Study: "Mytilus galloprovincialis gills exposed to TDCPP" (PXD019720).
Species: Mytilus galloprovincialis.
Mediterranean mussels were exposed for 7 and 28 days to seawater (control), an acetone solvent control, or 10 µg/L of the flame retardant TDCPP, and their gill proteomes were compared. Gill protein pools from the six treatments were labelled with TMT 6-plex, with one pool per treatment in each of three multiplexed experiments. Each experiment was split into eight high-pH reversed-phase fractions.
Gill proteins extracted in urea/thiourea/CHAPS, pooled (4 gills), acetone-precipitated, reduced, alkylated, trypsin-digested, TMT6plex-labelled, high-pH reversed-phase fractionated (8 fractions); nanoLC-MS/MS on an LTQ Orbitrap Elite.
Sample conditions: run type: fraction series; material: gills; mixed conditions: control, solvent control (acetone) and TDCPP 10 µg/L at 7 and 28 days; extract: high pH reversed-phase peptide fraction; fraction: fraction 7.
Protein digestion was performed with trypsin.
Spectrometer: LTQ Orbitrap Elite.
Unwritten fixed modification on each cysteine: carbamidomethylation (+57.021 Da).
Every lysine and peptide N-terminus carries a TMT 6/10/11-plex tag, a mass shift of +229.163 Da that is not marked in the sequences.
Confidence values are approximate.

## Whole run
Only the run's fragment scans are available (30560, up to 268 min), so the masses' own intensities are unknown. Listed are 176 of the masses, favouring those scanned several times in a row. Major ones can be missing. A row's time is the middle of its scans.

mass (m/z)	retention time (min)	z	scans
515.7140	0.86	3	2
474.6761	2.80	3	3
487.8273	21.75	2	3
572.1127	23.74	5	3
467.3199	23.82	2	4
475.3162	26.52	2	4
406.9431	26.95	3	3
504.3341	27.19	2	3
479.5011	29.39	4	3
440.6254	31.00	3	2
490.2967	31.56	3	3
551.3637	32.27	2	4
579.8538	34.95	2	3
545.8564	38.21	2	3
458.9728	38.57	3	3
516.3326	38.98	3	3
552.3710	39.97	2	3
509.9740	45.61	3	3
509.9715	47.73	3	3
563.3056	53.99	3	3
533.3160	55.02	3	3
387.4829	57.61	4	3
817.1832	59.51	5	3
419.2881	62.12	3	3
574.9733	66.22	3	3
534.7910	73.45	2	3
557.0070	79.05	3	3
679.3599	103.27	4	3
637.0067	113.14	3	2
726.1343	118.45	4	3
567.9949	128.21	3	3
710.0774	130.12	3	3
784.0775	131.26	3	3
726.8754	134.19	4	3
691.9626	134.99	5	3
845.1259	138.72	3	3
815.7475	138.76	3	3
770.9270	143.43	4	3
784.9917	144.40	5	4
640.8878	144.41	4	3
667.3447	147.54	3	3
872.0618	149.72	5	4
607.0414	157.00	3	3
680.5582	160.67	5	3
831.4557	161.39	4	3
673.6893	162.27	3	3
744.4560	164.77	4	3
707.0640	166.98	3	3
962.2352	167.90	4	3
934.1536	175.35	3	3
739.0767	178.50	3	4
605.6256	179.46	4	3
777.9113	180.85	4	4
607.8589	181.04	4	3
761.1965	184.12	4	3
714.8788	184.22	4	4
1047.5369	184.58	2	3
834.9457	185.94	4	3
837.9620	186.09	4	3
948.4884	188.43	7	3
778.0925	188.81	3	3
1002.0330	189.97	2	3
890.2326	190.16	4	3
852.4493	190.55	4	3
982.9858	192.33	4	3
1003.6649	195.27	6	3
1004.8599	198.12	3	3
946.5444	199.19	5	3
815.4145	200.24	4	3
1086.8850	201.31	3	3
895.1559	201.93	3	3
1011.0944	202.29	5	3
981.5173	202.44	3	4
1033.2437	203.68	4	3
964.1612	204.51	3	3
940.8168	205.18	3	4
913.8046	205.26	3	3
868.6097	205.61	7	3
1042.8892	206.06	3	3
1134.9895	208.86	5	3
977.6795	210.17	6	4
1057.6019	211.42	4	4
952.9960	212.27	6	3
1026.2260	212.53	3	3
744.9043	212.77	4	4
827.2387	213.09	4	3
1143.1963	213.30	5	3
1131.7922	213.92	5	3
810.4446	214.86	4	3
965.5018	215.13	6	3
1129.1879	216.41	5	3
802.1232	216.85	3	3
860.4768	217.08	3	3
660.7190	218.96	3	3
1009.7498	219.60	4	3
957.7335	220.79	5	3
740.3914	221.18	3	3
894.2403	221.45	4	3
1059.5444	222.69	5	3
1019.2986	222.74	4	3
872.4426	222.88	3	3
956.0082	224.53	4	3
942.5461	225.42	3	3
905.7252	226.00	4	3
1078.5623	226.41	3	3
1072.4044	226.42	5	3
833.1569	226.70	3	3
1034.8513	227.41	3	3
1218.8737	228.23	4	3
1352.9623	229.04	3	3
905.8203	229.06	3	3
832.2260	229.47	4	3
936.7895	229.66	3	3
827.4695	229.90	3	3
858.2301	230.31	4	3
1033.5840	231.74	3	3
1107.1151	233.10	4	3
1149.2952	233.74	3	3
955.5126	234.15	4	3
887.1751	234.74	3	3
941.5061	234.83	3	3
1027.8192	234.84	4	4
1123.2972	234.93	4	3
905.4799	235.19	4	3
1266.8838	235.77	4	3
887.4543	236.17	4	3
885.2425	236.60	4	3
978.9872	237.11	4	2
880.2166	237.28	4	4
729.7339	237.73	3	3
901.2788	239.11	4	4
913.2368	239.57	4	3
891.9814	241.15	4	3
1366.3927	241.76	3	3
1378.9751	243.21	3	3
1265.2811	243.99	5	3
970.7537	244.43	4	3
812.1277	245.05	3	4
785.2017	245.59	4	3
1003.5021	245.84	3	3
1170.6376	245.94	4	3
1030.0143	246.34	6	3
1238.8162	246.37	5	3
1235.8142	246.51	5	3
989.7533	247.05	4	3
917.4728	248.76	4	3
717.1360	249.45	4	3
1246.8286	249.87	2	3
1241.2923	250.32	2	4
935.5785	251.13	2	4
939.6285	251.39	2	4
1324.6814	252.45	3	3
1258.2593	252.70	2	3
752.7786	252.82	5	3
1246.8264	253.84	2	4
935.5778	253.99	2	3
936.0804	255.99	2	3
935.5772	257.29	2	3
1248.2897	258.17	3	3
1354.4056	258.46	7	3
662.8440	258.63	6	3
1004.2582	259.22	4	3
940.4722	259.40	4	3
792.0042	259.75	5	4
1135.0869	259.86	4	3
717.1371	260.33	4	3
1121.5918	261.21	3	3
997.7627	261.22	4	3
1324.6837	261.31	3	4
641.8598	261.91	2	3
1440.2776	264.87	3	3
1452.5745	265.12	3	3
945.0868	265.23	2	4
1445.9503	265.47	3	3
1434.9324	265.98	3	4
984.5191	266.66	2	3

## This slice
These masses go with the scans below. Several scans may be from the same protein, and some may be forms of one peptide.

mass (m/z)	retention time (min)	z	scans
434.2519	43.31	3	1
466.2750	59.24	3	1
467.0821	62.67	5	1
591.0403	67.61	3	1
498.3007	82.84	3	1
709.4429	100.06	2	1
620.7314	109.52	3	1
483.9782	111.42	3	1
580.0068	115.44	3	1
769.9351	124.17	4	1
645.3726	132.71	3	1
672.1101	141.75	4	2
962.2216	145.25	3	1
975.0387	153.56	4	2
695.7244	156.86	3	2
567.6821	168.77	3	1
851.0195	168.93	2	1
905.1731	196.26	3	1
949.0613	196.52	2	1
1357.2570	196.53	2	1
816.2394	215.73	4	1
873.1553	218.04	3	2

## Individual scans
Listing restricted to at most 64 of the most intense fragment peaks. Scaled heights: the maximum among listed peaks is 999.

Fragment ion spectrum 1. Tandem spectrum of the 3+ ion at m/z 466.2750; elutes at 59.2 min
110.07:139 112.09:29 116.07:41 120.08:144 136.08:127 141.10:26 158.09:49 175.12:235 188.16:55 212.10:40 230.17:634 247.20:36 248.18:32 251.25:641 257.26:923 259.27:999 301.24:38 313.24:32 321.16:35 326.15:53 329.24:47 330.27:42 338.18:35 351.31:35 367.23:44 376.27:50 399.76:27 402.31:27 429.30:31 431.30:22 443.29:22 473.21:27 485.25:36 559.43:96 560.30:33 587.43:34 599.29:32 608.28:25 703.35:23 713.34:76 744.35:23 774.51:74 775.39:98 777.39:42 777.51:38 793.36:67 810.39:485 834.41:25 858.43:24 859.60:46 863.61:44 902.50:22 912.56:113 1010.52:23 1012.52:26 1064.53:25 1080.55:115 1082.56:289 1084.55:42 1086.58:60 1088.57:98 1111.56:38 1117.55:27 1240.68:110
Fragment annotation: 230.17: tag ion, 810.39: y6+, 175.12: y1+, 120.08: immonium F, 136.08: immonium Y, 912.56: b4+, 559.43: a1+, 713.34: y5+, 793.36: y6-NH3+, 326.15: internal-PNN, 158.09: y1-NH3+, 485.25: y3+, 321.16: y2-NH3+, 338.18: y2+, 587.43: b1+, 599.29: y4+, 112.09: immonium R-NH3, 399.76: b3++, 473.21: internal-PNNF
Call: KPNNFYR
Probability: 0.99
From: Contactin 1 (MGAL_10B010122, A0A8B6E9I2)

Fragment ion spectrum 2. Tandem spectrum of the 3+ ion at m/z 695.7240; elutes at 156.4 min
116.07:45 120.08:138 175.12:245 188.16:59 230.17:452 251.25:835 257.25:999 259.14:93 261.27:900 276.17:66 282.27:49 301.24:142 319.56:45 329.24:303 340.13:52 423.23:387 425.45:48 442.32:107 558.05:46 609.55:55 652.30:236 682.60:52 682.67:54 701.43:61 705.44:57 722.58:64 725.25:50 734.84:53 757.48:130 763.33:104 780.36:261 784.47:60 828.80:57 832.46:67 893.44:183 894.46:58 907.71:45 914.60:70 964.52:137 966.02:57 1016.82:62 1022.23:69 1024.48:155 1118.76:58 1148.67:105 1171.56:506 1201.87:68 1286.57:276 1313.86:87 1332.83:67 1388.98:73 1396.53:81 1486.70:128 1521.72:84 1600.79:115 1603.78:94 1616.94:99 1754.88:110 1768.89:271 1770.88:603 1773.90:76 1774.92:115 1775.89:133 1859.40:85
Fragment annotation: 1171.56: y10+, 230.17: tag ion, 423.23: y3+, 329.24: b1+, 1286.57: y11+, 780.36: y7+, 175.12: y1+, 652.30: y6+, 893.44: y8+, 1024.48: y9+, 301.24: a1+, 120.08: immonium F, 442.32: b2+, 763.33: y7-NH3+, 259.14: y2-NH3+, 914.60: b4+, 276.17: y2+
Call: VIKDFMIQGGDFTR
Probability: 0.99
From: Peptidyl-prolyl cis-trans isomerase (MGAL_10B022338, A0A8B6C6Z2)

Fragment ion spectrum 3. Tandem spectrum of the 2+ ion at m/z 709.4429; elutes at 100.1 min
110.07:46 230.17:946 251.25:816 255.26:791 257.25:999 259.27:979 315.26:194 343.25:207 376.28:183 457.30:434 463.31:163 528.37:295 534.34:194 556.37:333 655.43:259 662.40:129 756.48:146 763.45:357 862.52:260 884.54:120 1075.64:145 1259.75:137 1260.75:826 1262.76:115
Fragment annotation: 230.17: tag ion, 457.30: b2+, 763.45: y5+, 556.37: b3+, 528.37: a3+, 862.52: y6+, 655.43: b4+, 343.25: b1+, 315.26: a1+, 534.34: y3+, 376.28: y1+, 463.31: y2+, 756.48: b5+, 1075.64: y8+, 662.40: y4+, 884.54: b6+
Call: LNVVTQASK
Probability: 0.99
From: Contactin 1 (MGAL_10B010122, A0A8B6E9I2)

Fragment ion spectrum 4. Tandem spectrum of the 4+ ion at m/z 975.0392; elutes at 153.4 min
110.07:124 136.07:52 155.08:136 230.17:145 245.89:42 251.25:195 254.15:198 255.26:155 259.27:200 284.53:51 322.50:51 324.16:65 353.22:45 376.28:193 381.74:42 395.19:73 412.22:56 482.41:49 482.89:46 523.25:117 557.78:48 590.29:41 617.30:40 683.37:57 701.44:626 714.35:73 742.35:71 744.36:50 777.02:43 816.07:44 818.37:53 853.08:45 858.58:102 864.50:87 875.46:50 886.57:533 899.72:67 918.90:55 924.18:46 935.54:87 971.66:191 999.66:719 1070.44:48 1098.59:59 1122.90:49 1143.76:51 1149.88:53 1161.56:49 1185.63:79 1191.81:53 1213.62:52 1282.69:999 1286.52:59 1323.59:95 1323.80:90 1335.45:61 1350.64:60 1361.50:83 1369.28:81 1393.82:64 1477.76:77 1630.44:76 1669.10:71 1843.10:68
Fragment annotation: 1282.69: y9+, 999.66: b5+, 701.44: y4+, 886.57: b4+, 254.15: internal-PGV, 376.28: y1+, 971.66: a5+, 230.17: tag ion, 155.08: internal-PG, 110.07: immonium H, 523.25: internal-PPEAQ, 858.58: a4+, 864.50: y5+, 935.54: y6+, 1185.63: y8+, 395.19: internal-PPEA, 324.16: internal-PPE, 136.07: immonium Y, 353.22: internal-PGVV
Call: GKIEIPPEAQPGVVPSVYTGHPSYAYPLDK
Probability: 0.90
From: DUF4476 domain-containing protein (MGAL_10B066560, A0A8B6H7A5)

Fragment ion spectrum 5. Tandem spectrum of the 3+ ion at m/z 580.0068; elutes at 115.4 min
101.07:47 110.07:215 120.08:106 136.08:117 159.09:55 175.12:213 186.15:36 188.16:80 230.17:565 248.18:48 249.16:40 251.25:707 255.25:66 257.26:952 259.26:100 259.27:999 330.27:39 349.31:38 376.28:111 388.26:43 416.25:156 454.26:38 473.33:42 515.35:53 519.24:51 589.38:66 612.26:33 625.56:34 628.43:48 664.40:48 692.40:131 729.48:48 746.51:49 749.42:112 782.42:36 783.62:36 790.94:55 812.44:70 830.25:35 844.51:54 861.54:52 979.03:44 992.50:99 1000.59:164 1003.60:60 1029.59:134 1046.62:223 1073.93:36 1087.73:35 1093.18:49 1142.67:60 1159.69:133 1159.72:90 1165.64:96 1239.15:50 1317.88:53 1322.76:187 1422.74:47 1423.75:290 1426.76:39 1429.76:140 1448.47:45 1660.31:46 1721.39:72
Fragment annotation: 230.17: tag ion, 1046.62: y7+, 175.12: y1+, 1322.76: y9+, 416.25: b1+, 1029.59: y7-NH3+, 1159.69: y8+, 692.40: b3+, 136.08: immonium Y, 749.42: b4+, 992.50: b6+, 1142.67: y8-NH3+, 159.09: immonium W, 844.51: y5-NH3+, 515.35: y2-NH3+, 861.54: y5+, 746.51: y4+, 729.48: y4-NH3+, 628.43: y3-NH3+, 664.40: a3+, 101.07: immonium Q, 388.26: a1+
Call: WYIGQDTIKR
Probability: 0.99
From: Contactin 1 (MGAL_10B010122, A0A8B6E9I2)

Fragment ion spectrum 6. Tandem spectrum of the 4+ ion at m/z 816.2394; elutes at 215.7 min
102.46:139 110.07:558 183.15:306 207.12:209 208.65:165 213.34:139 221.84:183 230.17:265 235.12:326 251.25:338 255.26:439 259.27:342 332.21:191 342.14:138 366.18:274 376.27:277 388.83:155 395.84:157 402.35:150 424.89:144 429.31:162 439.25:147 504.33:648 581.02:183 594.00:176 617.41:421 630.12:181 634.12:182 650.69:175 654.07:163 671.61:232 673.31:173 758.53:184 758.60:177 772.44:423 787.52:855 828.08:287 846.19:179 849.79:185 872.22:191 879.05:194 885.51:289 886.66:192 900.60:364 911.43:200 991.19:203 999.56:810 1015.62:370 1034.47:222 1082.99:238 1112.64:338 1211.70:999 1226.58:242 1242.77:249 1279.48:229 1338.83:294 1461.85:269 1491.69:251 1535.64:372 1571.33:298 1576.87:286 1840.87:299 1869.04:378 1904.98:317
Fragment annotation: 1211.70: b10+, 787.52: y5+, 999.56: b8+, 504.33: y2+, 110.07: immonium H, 772.44: b6+, 617.41: y3+, 1015.62: y7+, 900.60: y6+, 1112.64: b9+, 1338.83: y10+, 885.51: b7+, 1576.87: b13+, 376.27: y1+, 366.18: internal-HLD, 1461.85: b12+, 230.17: tag ion, 439.25: internal-PIID
Call: GVLGSEINIVHLDPHLPIIDIGILQK
Probability: 0.99
From: GDP-fucose protein O-fucosyltransferase 1 (MGAL_10B009096, A0A8B6CVY9)

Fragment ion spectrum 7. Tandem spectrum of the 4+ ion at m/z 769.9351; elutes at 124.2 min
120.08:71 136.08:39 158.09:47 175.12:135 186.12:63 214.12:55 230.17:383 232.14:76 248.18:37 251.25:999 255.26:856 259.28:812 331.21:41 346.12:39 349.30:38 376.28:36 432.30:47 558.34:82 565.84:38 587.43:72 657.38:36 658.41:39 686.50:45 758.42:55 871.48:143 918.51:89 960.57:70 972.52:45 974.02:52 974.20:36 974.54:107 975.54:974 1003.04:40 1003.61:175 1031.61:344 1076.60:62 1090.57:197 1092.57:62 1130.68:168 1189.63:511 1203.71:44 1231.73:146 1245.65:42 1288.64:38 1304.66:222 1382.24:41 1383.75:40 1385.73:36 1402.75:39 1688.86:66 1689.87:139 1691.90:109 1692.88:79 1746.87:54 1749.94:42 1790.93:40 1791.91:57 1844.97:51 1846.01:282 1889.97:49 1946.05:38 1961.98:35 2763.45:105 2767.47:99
Fragment annotation: 975.54: y9+, 1189.63: y11+, 230.17: tag ion, 1031.61: b5+, 1846.01: y15+, 1304.66: y12+, 1090.57: y10+, 1003.61: a5+, 1130.68: b6+, 1231.73: b7+, 871.48: internal-PSKDVD, 175.12: y1+, 918.51: y8+, 558.34: y5+, 232.14: y2+, 587.43: b1+, 120.08: immonium F, 960.57: b4+, 186.12: internal-NV-CO, 214.12: internal-NV, 974.02: y16++, 158.09: y1-NH3+, 686.50: b2+, 1245.65: y21++, 331.21: y3+, 346.12: internal-CNA, 565.84: b6++, 657.38: internal-PSKD
Call: KVCNAVTPSKDVDGFNVINVGR
Probability: 0.99
From: methenyltetrahydrofolate cyclohydrolase (MGAL_10B068660, A0A8B6ES68)

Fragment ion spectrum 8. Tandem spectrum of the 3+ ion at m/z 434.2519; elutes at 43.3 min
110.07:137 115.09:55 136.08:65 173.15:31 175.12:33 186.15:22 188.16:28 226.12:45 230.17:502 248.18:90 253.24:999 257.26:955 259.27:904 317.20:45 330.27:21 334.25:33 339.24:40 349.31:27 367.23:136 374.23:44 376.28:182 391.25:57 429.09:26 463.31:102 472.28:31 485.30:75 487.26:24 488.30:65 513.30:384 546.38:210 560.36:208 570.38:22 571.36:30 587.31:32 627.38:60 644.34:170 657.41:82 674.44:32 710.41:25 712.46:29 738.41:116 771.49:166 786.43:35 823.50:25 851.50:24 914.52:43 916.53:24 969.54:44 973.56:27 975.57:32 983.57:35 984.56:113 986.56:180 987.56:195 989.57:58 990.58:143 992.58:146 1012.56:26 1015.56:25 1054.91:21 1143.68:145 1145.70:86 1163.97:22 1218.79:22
Fragment annotation: 230.17: tag ion, 560.36: y3+, 376.28: y1+, 644.34: b4+, 110.07: immonium H, 367.23: b1+, 463.31: y2+, 657.41: y4+, 136.08: immonium Y, 339.24: a1+, 587.31: b3+
Call: HYGGPPSK
Probability: 0.90
From: RNA-binding protein 26 (MGAL_10B011535, A0A8B6BI45)

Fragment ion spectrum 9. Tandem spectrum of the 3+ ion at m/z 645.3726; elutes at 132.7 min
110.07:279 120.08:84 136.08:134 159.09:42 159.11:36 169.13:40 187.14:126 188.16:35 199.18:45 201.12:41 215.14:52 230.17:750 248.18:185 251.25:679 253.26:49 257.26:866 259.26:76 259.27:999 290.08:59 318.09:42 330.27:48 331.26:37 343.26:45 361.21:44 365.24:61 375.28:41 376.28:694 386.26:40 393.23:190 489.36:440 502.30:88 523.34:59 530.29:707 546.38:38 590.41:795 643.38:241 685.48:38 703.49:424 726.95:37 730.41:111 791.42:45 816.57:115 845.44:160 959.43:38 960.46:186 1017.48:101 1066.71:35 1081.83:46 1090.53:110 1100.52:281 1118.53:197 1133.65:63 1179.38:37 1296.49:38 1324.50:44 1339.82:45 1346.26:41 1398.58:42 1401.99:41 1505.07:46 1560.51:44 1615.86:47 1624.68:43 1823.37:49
Fragment annotation: 590.41: y3+, 230.17: tag ion, 530.29: b2+, 376.28: y1+, 489.36: y2+, 703.49: y4+, 1100.52: b8-H2O+, 110.07: immonium H, 643.38: b3+, 1118.53: b8+, 393.23: b1+, 960.46: b6+, 845.44: b5+, 136.08: immonium Y, 187.14: internal-TI-CO, 816.57: y5+, 730.41: b4+, 1090.53: a8+, 1017.48: b7+, 502.30: a2+, 365.24: a1+, 215.14: internal-TI, 318.09: internal-SDD, 201.12: internal-LS, 685.48: y4-H2O+
Call: YHLSDDGTILTIK
Probability: 0.99
From: Ig-like domain-containing protein (MGAL_10B015536, A0A8B6GLX4)

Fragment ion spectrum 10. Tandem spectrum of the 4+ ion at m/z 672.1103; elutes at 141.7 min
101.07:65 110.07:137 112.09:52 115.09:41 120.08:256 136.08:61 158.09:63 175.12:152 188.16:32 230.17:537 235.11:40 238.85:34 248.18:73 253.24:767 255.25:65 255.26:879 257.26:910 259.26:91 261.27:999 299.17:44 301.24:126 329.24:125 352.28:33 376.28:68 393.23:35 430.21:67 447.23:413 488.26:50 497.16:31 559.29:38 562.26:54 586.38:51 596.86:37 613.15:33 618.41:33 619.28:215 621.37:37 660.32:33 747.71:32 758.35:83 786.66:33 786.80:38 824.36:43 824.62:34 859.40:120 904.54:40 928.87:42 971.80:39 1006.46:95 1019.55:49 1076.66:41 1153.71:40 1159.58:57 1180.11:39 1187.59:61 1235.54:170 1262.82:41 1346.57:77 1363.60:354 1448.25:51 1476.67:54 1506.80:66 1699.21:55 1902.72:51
Fragment annotation: 230.17: tag ion, 447.23: y5+, 1363.60: y14-NH3+, 120.08: immonium F, 619.28: y7+, 1235.54: y13-NH3+, 175.12: y1+, 301.24: a1+, 329.24: b1+, 859.40: y9-NH3+, 1006.46: y10-NH3+, 758.35: y8-NH3+, 430.21: y5-NH3+, 101.07: immonium Q, 158.09: y1-NH3+, 562.26: y6+, 1476.67: y15-NH3+, 112.09: immonium R-NH3, 586.38: internal-IKD, 299.17: internal-IQG, 596.86: b6++
Call: VIKDFMIQGGDFTRGDGTGGR
Probability: 0.90
From: Peptidyl-prolyl cis-trans isomerase (MGAL_10B022338, A0A8B6C6Z2)

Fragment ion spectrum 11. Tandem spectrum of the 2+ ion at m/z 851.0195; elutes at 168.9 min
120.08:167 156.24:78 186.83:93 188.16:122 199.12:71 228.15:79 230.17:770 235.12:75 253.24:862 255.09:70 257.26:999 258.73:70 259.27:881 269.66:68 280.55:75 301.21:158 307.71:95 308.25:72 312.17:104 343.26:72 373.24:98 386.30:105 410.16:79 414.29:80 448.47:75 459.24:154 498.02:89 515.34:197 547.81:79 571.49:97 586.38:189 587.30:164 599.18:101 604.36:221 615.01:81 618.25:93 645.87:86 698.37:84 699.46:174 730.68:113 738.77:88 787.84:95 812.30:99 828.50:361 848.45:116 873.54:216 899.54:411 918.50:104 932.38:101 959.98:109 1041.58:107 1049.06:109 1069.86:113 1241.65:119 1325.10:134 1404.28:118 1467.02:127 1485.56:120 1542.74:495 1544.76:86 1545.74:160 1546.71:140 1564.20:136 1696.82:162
Fragment annotation: 230.17: tag ion, 899.54: b7+, 828.50: b6+, 604.36: y3+, 873.54: y6+, 515.34: b3+, 586.38: b4+, 699.46: b5+, 301.21: b1+, 386.30: a2+, 414.29: b2+
Call: ALTALEAVVNNK
Probability: 0.99
From: cysteine--tRNA ligase (MGAL_10B051928, A0A8B6F3Y2)

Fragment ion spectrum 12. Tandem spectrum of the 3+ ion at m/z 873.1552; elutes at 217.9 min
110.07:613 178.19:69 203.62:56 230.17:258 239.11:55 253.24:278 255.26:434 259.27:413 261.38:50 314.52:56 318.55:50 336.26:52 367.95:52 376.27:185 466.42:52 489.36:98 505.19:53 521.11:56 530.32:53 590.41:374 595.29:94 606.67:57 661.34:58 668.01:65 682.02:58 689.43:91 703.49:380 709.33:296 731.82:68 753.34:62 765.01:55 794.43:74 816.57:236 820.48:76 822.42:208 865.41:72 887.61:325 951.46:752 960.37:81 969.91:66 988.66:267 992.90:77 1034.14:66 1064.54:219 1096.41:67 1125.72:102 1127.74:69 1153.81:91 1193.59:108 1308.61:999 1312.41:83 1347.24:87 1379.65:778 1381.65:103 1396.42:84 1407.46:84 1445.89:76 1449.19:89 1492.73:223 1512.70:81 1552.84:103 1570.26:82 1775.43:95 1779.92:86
Fragment annotation: 1308.61: b9+, 1379.65: b10+, 951.46: b6+, 110.07: immonium H, 703.49: y4+, 590.41: y3+, 887.61: y6+, 709.33: b4+, 988.66: y7+, 230.17: tag ion, 816.57: y5+, 1492.73: b11+, 1064.54: b7+, 822.42: b5+, 376.27: y1+, 1193.59: b8+, 1125.72: y8+, 489.36: y2+, 595.29: b3+, 239.11: internal-HT
Call: YSDNLELEDAIHTAILTLK
Probability: 0.99
From: Proteasome subunit alpha type-2 (MGAL_10B088787, A0A8B6EMV2)

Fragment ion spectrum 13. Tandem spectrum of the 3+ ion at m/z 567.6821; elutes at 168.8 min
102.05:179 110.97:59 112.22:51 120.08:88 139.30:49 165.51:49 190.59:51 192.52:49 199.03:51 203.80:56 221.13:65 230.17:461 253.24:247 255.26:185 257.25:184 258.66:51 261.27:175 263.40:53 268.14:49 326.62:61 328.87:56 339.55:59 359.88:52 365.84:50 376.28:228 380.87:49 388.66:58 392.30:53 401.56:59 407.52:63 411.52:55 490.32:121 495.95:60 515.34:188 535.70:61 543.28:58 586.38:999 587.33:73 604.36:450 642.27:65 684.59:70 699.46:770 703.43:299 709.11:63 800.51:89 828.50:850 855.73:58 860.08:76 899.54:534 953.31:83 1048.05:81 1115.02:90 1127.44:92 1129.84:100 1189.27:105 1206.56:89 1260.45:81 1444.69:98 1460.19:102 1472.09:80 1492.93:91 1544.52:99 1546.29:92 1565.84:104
Same neutral mass as scan 11, at another charge and at about the same time. Shared peaks include that scan's b3+, b4+, b5+, b6+, b7+ and y3+.
Fragment annotation: 586.38: b4+, 828.50: b6+, 699.46: b5+, 899.54: b7+, 230.17: tag ion, 604.36: y3+, 703.43: y4+, 376.28: y1+, 515.34: b3+, 102.05: immonium E, 490.32: y2+, 800.51: a6+, 587.33: y3-NH3+
Call: ALTALEAVVNNK
Probability: 0.99
From: cysteine--tRNA ligase (MGAL_10B051928, A0A8B6F3Y2)

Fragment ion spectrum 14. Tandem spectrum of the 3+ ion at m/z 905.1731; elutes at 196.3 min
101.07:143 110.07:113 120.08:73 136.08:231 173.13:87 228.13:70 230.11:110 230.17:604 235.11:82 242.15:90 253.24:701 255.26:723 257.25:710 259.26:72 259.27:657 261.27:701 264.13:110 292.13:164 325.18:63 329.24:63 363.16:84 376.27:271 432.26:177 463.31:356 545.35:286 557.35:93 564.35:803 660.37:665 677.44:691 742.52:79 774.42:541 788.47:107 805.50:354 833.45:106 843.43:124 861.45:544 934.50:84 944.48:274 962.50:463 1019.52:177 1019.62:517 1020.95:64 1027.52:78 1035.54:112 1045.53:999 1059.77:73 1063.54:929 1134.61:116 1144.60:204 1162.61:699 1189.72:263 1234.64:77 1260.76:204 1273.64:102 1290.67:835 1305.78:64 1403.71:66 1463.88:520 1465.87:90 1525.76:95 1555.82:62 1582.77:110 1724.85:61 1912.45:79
Fragment annotation: 1045.53: b8-H2O+, 1063.54: b8+, 1290.67: b10+, 564.35: y3+, 1162.61: b9+, 677.44: y4+, 660.37: b4+, 230.17: tag ion, 861.45: b6+, 774.42: b5+, 1019.62: y7+, 962.50: b7+, 463.31: y2+, 805.50: y5+, 545.35: b3+, 944.48: b7-H2O+, 376.27: y1+, 1189.72: y9+, 136.08: immonium Y, 1144.60: b9-H2O+, 1260.76: y10+, 432.26: b2+, 292.13: internal-QY, 101.07: immonium Q, 843.43: b6-H2O+, 1035.54: a8+, 264.13: internal-QY-CO, 230.11: internal-TQ, 788.47: y5-NH3+, 833.45: a6+, 1273.64: b10-NH3+, 242.15: internal-QL, 363.16: internal-QYA, 934.50: a7+, 235.11: internal-YA, 228.13: internal-VQ
Call: TTLDNSTTVQYAGLITQLTSK
Probability: 0.99
From: Dynein light chain roadblock (MGAL_10B074721, A0A8B6BRC4)

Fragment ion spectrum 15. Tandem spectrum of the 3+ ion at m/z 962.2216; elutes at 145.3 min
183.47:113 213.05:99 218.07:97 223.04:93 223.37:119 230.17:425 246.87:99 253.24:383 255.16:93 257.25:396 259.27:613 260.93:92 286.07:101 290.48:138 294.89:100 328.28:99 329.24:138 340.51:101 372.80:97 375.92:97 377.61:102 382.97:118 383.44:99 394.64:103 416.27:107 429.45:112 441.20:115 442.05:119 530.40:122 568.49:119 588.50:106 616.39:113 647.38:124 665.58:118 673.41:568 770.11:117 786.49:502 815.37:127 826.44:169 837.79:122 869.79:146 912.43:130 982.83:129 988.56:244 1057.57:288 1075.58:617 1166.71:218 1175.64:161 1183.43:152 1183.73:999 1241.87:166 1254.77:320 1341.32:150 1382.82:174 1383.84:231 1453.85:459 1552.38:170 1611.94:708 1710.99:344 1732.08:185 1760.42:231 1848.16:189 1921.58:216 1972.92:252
Fragment annotation: 1183.73: y9+, 1611.94: y14+, 1075.58: b9+, 673.41: b5+, 786.49: b6+, 1453.85: y12+, 230.17: tag ion, 1710.99: y15+, 1254.77: y10+, 1057.57: b9-H2O+, 988.56: b8+, 1166.71: y9-NH3+, 1382.82: y11+, 329.24: b1+, 616.39: b4+, 416.27: b2+
Call: VSLSGISDSVVGTAQAPSAVSRPIK
Probability: 0.99
From: Contactin 1 (MGAL_10B010122, A0A8B6E9I2)

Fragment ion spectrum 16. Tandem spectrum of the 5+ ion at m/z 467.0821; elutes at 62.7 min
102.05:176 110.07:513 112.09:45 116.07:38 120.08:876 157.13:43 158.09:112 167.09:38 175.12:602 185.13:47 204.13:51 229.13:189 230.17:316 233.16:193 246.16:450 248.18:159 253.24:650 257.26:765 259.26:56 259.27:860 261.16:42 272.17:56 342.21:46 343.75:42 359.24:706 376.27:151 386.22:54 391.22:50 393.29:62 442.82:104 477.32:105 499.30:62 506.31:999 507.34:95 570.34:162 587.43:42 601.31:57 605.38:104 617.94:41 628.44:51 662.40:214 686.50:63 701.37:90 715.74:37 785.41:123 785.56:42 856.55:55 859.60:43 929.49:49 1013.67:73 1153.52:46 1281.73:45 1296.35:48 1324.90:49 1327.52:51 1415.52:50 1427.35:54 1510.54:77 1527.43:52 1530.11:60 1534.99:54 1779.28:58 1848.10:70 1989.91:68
Fragment annotation: 506.31: y4+, 120.08: immonium F, 359.24: y3+, 175.12: y1+, 110.07: immonium H, 246.16: y2+, 230.17: tag ion, 662.40: y6+, 233.16: internal-FI-CO, 229.13: y2-NH3+, 102.05: immonium E, 158.09: y1-NH3+, 442.82: b4++, 605.38: y5+, 507.34: b5++, 1013.67: b5+, 686.50: b2+, 393.29: b3++, 391.22: internal-PHR, 185.13: internal-IA, 342.21: y3-NH3+, 112.09: immonium R-NH3, 157.13: internal-IA-CO, 261.16: internal-FI, 785.56: b3+, 343.75: b2++, 587.43: b1+
Call: KVVVEPHRHEGVFIAR
Probability: 0.99
From: rRNA 2'-O-methyltransferase fibrillarin (MGAL_10B073723, A0A8B6ENU1)

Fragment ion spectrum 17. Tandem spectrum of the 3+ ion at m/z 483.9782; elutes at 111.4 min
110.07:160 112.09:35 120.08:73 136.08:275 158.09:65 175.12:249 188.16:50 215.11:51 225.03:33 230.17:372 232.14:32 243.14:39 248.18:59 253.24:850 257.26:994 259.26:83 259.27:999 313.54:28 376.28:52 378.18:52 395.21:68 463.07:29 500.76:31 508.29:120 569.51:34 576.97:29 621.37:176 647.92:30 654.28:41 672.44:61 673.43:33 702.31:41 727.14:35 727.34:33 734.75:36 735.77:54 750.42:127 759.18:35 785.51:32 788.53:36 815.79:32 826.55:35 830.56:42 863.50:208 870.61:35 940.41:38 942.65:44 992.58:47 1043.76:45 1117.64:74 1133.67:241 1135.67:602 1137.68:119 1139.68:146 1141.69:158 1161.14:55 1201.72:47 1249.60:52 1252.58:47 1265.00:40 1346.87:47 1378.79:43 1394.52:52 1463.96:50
Fragment annotation: 230.17: tag ion, 136.08: immonium Y, 175.12: y1+, 863.50: y7+, 621.37: y5+, 750.42: y6+, 508.29: y4+, 395.21: y3+, 158.09: y1-NH3+, 378.18: y3-NH3+, 215.11: y2-NH3+, 942.65: b4+, 112.09: immonium R-NH3, 232.14: y2+
Call: KLELLYGR
Probability: 0.99
From: Protein transport protein Sec31A (MGAL_10B003759, A0A8B6DRZ8)

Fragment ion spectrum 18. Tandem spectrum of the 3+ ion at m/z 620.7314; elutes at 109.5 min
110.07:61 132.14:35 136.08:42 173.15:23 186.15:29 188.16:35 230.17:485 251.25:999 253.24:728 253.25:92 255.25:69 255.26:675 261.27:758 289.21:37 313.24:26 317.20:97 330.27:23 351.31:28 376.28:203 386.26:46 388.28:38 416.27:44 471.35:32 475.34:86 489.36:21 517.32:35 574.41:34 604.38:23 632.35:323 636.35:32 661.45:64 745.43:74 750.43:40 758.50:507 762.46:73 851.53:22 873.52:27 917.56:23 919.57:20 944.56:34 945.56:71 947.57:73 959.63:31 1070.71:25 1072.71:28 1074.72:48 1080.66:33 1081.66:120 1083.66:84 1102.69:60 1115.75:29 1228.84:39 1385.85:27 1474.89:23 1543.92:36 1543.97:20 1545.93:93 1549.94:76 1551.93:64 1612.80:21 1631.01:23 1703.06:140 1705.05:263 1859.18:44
Fragment annotation: 758.50: y5+, 230.17: tag ion, 632.35: b4+, 376.28: y1+, 317.20: b1+, 475.34: y2+, 745.43: b5+, 661.45: y4+, 1102.69: b6+, 416.27: b2+, 1228.84: y7+, 388.28: a2+, 289.21: a1+, 517.32: b3+, 574.41: y3+, 1115.75: y6+, 1385.85: b9+, 1543.97: y10+
Call: SVTDLKPSVVK
Probability: 0.99
From: Uncharacterized protein (MGAL_10B033650, A0A8B6G177)

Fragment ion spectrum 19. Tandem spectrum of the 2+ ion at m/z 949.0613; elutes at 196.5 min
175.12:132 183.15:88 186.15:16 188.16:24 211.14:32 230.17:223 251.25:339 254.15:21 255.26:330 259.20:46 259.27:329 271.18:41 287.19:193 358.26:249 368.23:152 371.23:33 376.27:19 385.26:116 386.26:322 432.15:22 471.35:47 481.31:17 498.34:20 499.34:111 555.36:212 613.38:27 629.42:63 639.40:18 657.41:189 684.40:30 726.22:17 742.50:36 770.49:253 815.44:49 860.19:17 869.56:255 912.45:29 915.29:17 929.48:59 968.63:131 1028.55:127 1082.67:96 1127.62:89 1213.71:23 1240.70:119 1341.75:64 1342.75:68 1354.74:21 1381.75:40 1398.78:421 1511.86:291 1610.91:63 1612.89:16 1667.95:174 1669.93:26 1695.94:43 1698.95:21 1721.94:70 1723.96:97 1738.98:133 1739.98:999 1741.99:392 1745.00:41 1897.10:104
Fragment annotation: 1398.78: y13+, 386.26: b2+, 1511.86: y14+, 869.56: b7+, 770.49: b6+, 358.26: a2+, 230.17: tag ion, 555.36: y5+, 287.19: b1+, 657.41: b5+, 368.23: y3-NH3+, 175.12: y1+, 968.63: b8+, 1028.55: y9+, 1240.70: y11+, 385.26: y3+, 499.34: b3+, 1897.10: precursor+, 1082.67: b9+, 1127.62: y10+, 183.15: internal-IP-CO, 1342.75: b11+, 1341.75: y12+, 1610.91: y15+, 629.42: a5+, 929.48: y8+, 815.44: y7+, 471.35: a3+, 259.20: a1+, 271.18: y2-NH3+, 1381.75: b12-H2O+, 742.50: a6+, 371.23: internal-VIGT, 211.14: internal-IP, 684.40: y6+, 912.45: y8-NH3+, 1213.71: b10+, 432.15: internal-NMEG, 498.34: y4+, 639.40: b5-H2O+, 481.31: y4-NH3+
Call: GVIGTIVVNMEGIPIR
Probability: 0.99
From: Dynein light chain roadblock (MGAL_10B074721, A0A8B6BRC4)

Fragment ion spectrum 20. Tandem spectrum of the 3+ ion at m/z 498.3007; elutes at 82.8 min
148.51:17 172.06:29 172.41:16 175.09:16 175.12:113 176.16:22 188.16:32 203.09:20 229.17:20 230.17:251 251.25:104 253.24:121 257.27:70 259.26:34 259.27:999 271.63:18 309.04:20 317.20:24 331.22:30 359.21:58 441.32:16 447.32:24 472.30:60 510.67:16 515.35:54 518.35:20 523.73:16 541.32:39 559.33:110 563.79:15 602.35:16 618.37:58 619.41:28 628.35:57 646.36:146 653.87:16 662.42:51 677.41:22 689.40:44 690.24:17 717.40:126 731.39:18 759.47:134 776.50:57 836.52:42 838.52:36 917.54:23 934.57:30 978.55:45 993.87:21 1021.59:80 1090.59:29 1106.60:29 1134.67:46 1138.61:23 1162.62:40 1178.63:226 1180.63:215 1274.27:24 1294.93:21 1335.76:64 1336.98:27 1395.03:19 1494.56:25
Fragment annotation: 230.17: tag ion, 175.12: y1+, 559.33: y9-NH3++, 1021.59: y8+, 472.30: b2+, 359.21: b1+, 662.42: y5+, 1134.67: y9+, 978.55: b6+, 331.22: a1+
Call: EILVM(ox)FARLR
Probability: 0.45
From: ATP-binding cassette, subfamily A (ABC1), member 3 (MGAL_10B045335, A0A8B6EYZ1), if the peptide is right

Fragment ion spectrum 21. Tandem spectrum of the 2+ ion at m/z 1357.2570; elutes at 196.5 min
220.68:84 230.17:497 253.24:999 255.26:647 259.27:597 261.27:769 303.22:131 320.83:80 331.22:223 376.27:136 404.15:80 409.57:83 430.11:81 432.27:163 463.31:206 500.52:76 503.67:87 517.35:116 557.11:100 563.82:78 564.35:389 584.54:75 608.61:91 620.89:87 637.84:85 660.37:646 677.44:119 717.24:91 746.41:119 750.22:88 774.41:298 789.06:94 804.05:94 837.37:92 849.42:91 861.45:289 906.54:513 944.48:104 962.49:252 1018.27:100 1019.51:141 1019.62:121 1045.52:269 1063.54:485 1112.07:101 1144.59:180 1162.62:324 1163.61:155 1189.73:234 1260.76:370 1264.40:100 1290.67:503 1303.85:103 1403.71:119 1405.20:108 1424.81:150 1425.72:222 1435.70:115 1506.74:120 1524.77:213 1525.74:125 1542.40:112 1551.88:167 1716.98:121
Same neutral mass as scan 14, at another charge and at about the same time. The peaks in common include that scan's b10+, y1+, y2+, y3+, y4+, y7+, y9+ and y10+.
Fragment annotation: 660.37: b4+, 906.54: y6+, 1290.67: b10+, 230.17: tag ion, 1063.54: b8+, 564.35: y3+, 1260.76: y10+, 1162.62: b9+, 774.41: b5+, 861.45: b6+, 1045.52: b8-H2O+, 962.49: b7+, 1189.73: y9+, 331.22: b1+, 1524.77: b12+, 463.31: y2+, 1144.59: b9-H2O+, 1551.88: y12+, 432.27: b2+, 376.27: y1+, 303.22: a1+, 1019.62: y7+, 1506.74: b12-H2O+, 677.44: y4+, 517.35: a3+, 1435.70: b11-H2O+, 944.48: b7-H2O+
Call: TTLDNSTTVQYAGLITQLTSK
Probability: 0.99
From: Dynein light chain roadblock (MGAL_10B074721, A0A8B6BRC4)

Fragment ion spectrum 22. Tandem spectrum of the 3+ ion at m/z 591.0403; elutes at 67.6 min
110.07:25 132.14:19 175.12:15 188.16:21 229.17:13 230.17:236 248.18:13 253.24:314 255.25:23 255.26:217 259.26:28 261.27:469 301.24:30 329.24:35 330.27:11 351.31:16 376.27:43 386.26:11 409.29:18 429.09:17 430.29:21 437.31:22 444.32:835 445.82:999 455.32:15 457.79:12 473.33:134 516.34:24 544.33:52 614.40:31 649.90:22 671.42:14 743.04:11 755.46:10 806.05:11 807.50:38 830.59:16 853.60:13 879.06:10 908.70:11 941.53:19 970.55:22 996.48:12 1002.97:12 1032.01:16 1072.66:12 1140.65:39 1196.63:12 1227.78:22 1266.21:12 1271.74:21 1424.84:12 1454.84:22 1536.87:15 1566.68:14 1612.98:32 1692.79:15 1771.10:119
Fragment annotation: 230.17: tag ion, 473.33: y2+, 1771.10: precursor+, 544.33: b3+, 376.27: y1+, 329.24: b1+, 614.40: y7++, 301.24: a1+, 516.34: a3+, 1227.78: y7+, 649.90: b8++, 430.29: b2+, 941.53: b7+, 830.59: y3+, 455.32: y2-H2O+, 671.42: y8++
Call: VTNPNSVKPK
Probability: 0.90
From: Ig-like domain-containing protein (MGAL_10B015536, A0A8B6GLX4)

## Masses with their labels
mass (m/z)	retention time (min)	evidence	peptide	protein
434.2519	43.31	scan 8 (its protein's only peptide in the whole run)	HYGGPPSK	RNA-binding protein 26 (A0A8B6BI45) (rests on one peptide)
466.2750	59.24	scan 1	KPNNFYR	Contactin 1 (A0A8B6E9I2)
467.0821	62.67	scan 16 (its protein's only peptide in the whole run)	KVVVEPHRHEGVFIAR	rRNA 2'-O-methyltransferase fibrillarin (A0A8B6ENU1) (rests on one peptide)
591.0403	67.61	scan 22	VTNPNSVKPK	Ig-like domain-containing protein (A0A8B6GLX4)
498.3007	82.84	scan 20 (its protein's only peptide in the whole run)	EILVM(ox)FARLR (only a guess)	ATP-binding cassette, subfamily A (ABC1), member 3 (A0A8B6EYZ1), if the peptide is right (rests on one peptide)
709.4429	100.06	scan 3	LNVVTQASK	Contactin 1 (A0A8B6E9I2)
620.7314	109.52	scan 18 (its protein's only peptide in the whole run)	SVTDLKPSVVK	Uncharacterized protein (A0A8B6G177) (rests on one peptide)
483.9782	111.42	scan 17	KLELLYGR	Protein transport protein Sec31A (A0A8B6DRZ8)
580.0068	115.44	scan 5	WYIGQDTIKR	Contactin 1 (A0A8B6E9I2)
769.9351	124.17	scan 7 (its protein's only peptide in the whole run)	KVCNAVTPSKDVDGFNVINVGR	methenyltetrahydrofolate cyclohydrolase (A0A8B6ES68) (rests on one peptide)
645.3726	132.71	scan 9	YHLSDDGTILTIK	Ig-like domain-containing protein (A0A8B6GLX4)
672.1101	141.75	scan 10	VIKDFMIQGGDFTRGDGTGGR	Peptidyl-prolyl cis-trans isomerase (A0A8B6C6Z2)
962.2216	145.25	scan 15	VSLSGISDSVVGTAQAPSAVSRPIK	Contactin 1 (A0A8B6E9I2)
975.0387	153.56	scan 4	GKIEIPPEAQPGVVPSVYTGHPSYAYPLDK	DUF4476 domain-containing protein (A0A8B6H7A5)
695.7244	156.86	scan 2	VIKDFMIQGGDFTR	Peptidyl-prolyl cis-trans isomerase (A0A8B6C6Z2)
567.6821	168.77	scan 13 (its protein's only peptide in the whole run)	ALTALEAVVNNK	cysteine--tRNA ligase (A0A8B6F3Y2) (rests on one peptide)
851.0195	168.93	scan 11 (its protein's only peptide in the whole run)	ALTALEAVVNNK	cysteine--tRNA ligase (A0A8B6F3Y2) (rests on one peptide)
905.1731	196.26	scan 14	TTLDNSTTVQYAGLITQLTSK	Dynein light chain roadblock (A0A8B6BRC4)
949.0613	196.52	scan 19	GVIGTIVVNMEGIPIR	Dynein light chain roadblock (A0A8B6BRC4)
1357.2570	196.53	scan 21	TTLDNSTTVQYAGLITQLTSK	Dynein light chain roadblock (A0A8B6BRC4)
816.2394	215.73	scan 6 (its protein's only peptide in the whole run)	GVLGSEINIVHLDPHLPIIDIGILQK	GDP-fucose protein O-fucosyltransferase 1 (A0A8B6CVY9) (rests on one peptide)
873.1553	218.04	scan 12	YSDNLELEDAIHTAILTLK	Proteasome subunit alpha type-2 (A0A8B6EMV2)

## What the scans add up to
- Scans 1, 3, 5 and 15: 4 peptides of Contactin 1 (MGAL_10B010122, A0A8B6E9I2). These scans cover residues 145-154, 373-406 and 711-717 of its 1277 residues.
- Scans 2 and 10: 2 peptides of Peptidyl-prolyl cis-trans isomerase (MGAL_10B022338, A0A8B6C6Z2). These scans cover residues 84-104 of its 208 residues.
- Scans 9 and 22: 2 peptides of Ig-like domain-containing protein (MGAL_10B015536, A0A8B6GLX4). These scans cover residues 119-128 and 279-291 of its 588 residues.
- Scans 14, 19 and 21: 2 peptides of Dynein light chain roadblock (MGAL_10B074721, A0A8B6BRC4). These scans cover residues 16-52 of its 97 residues.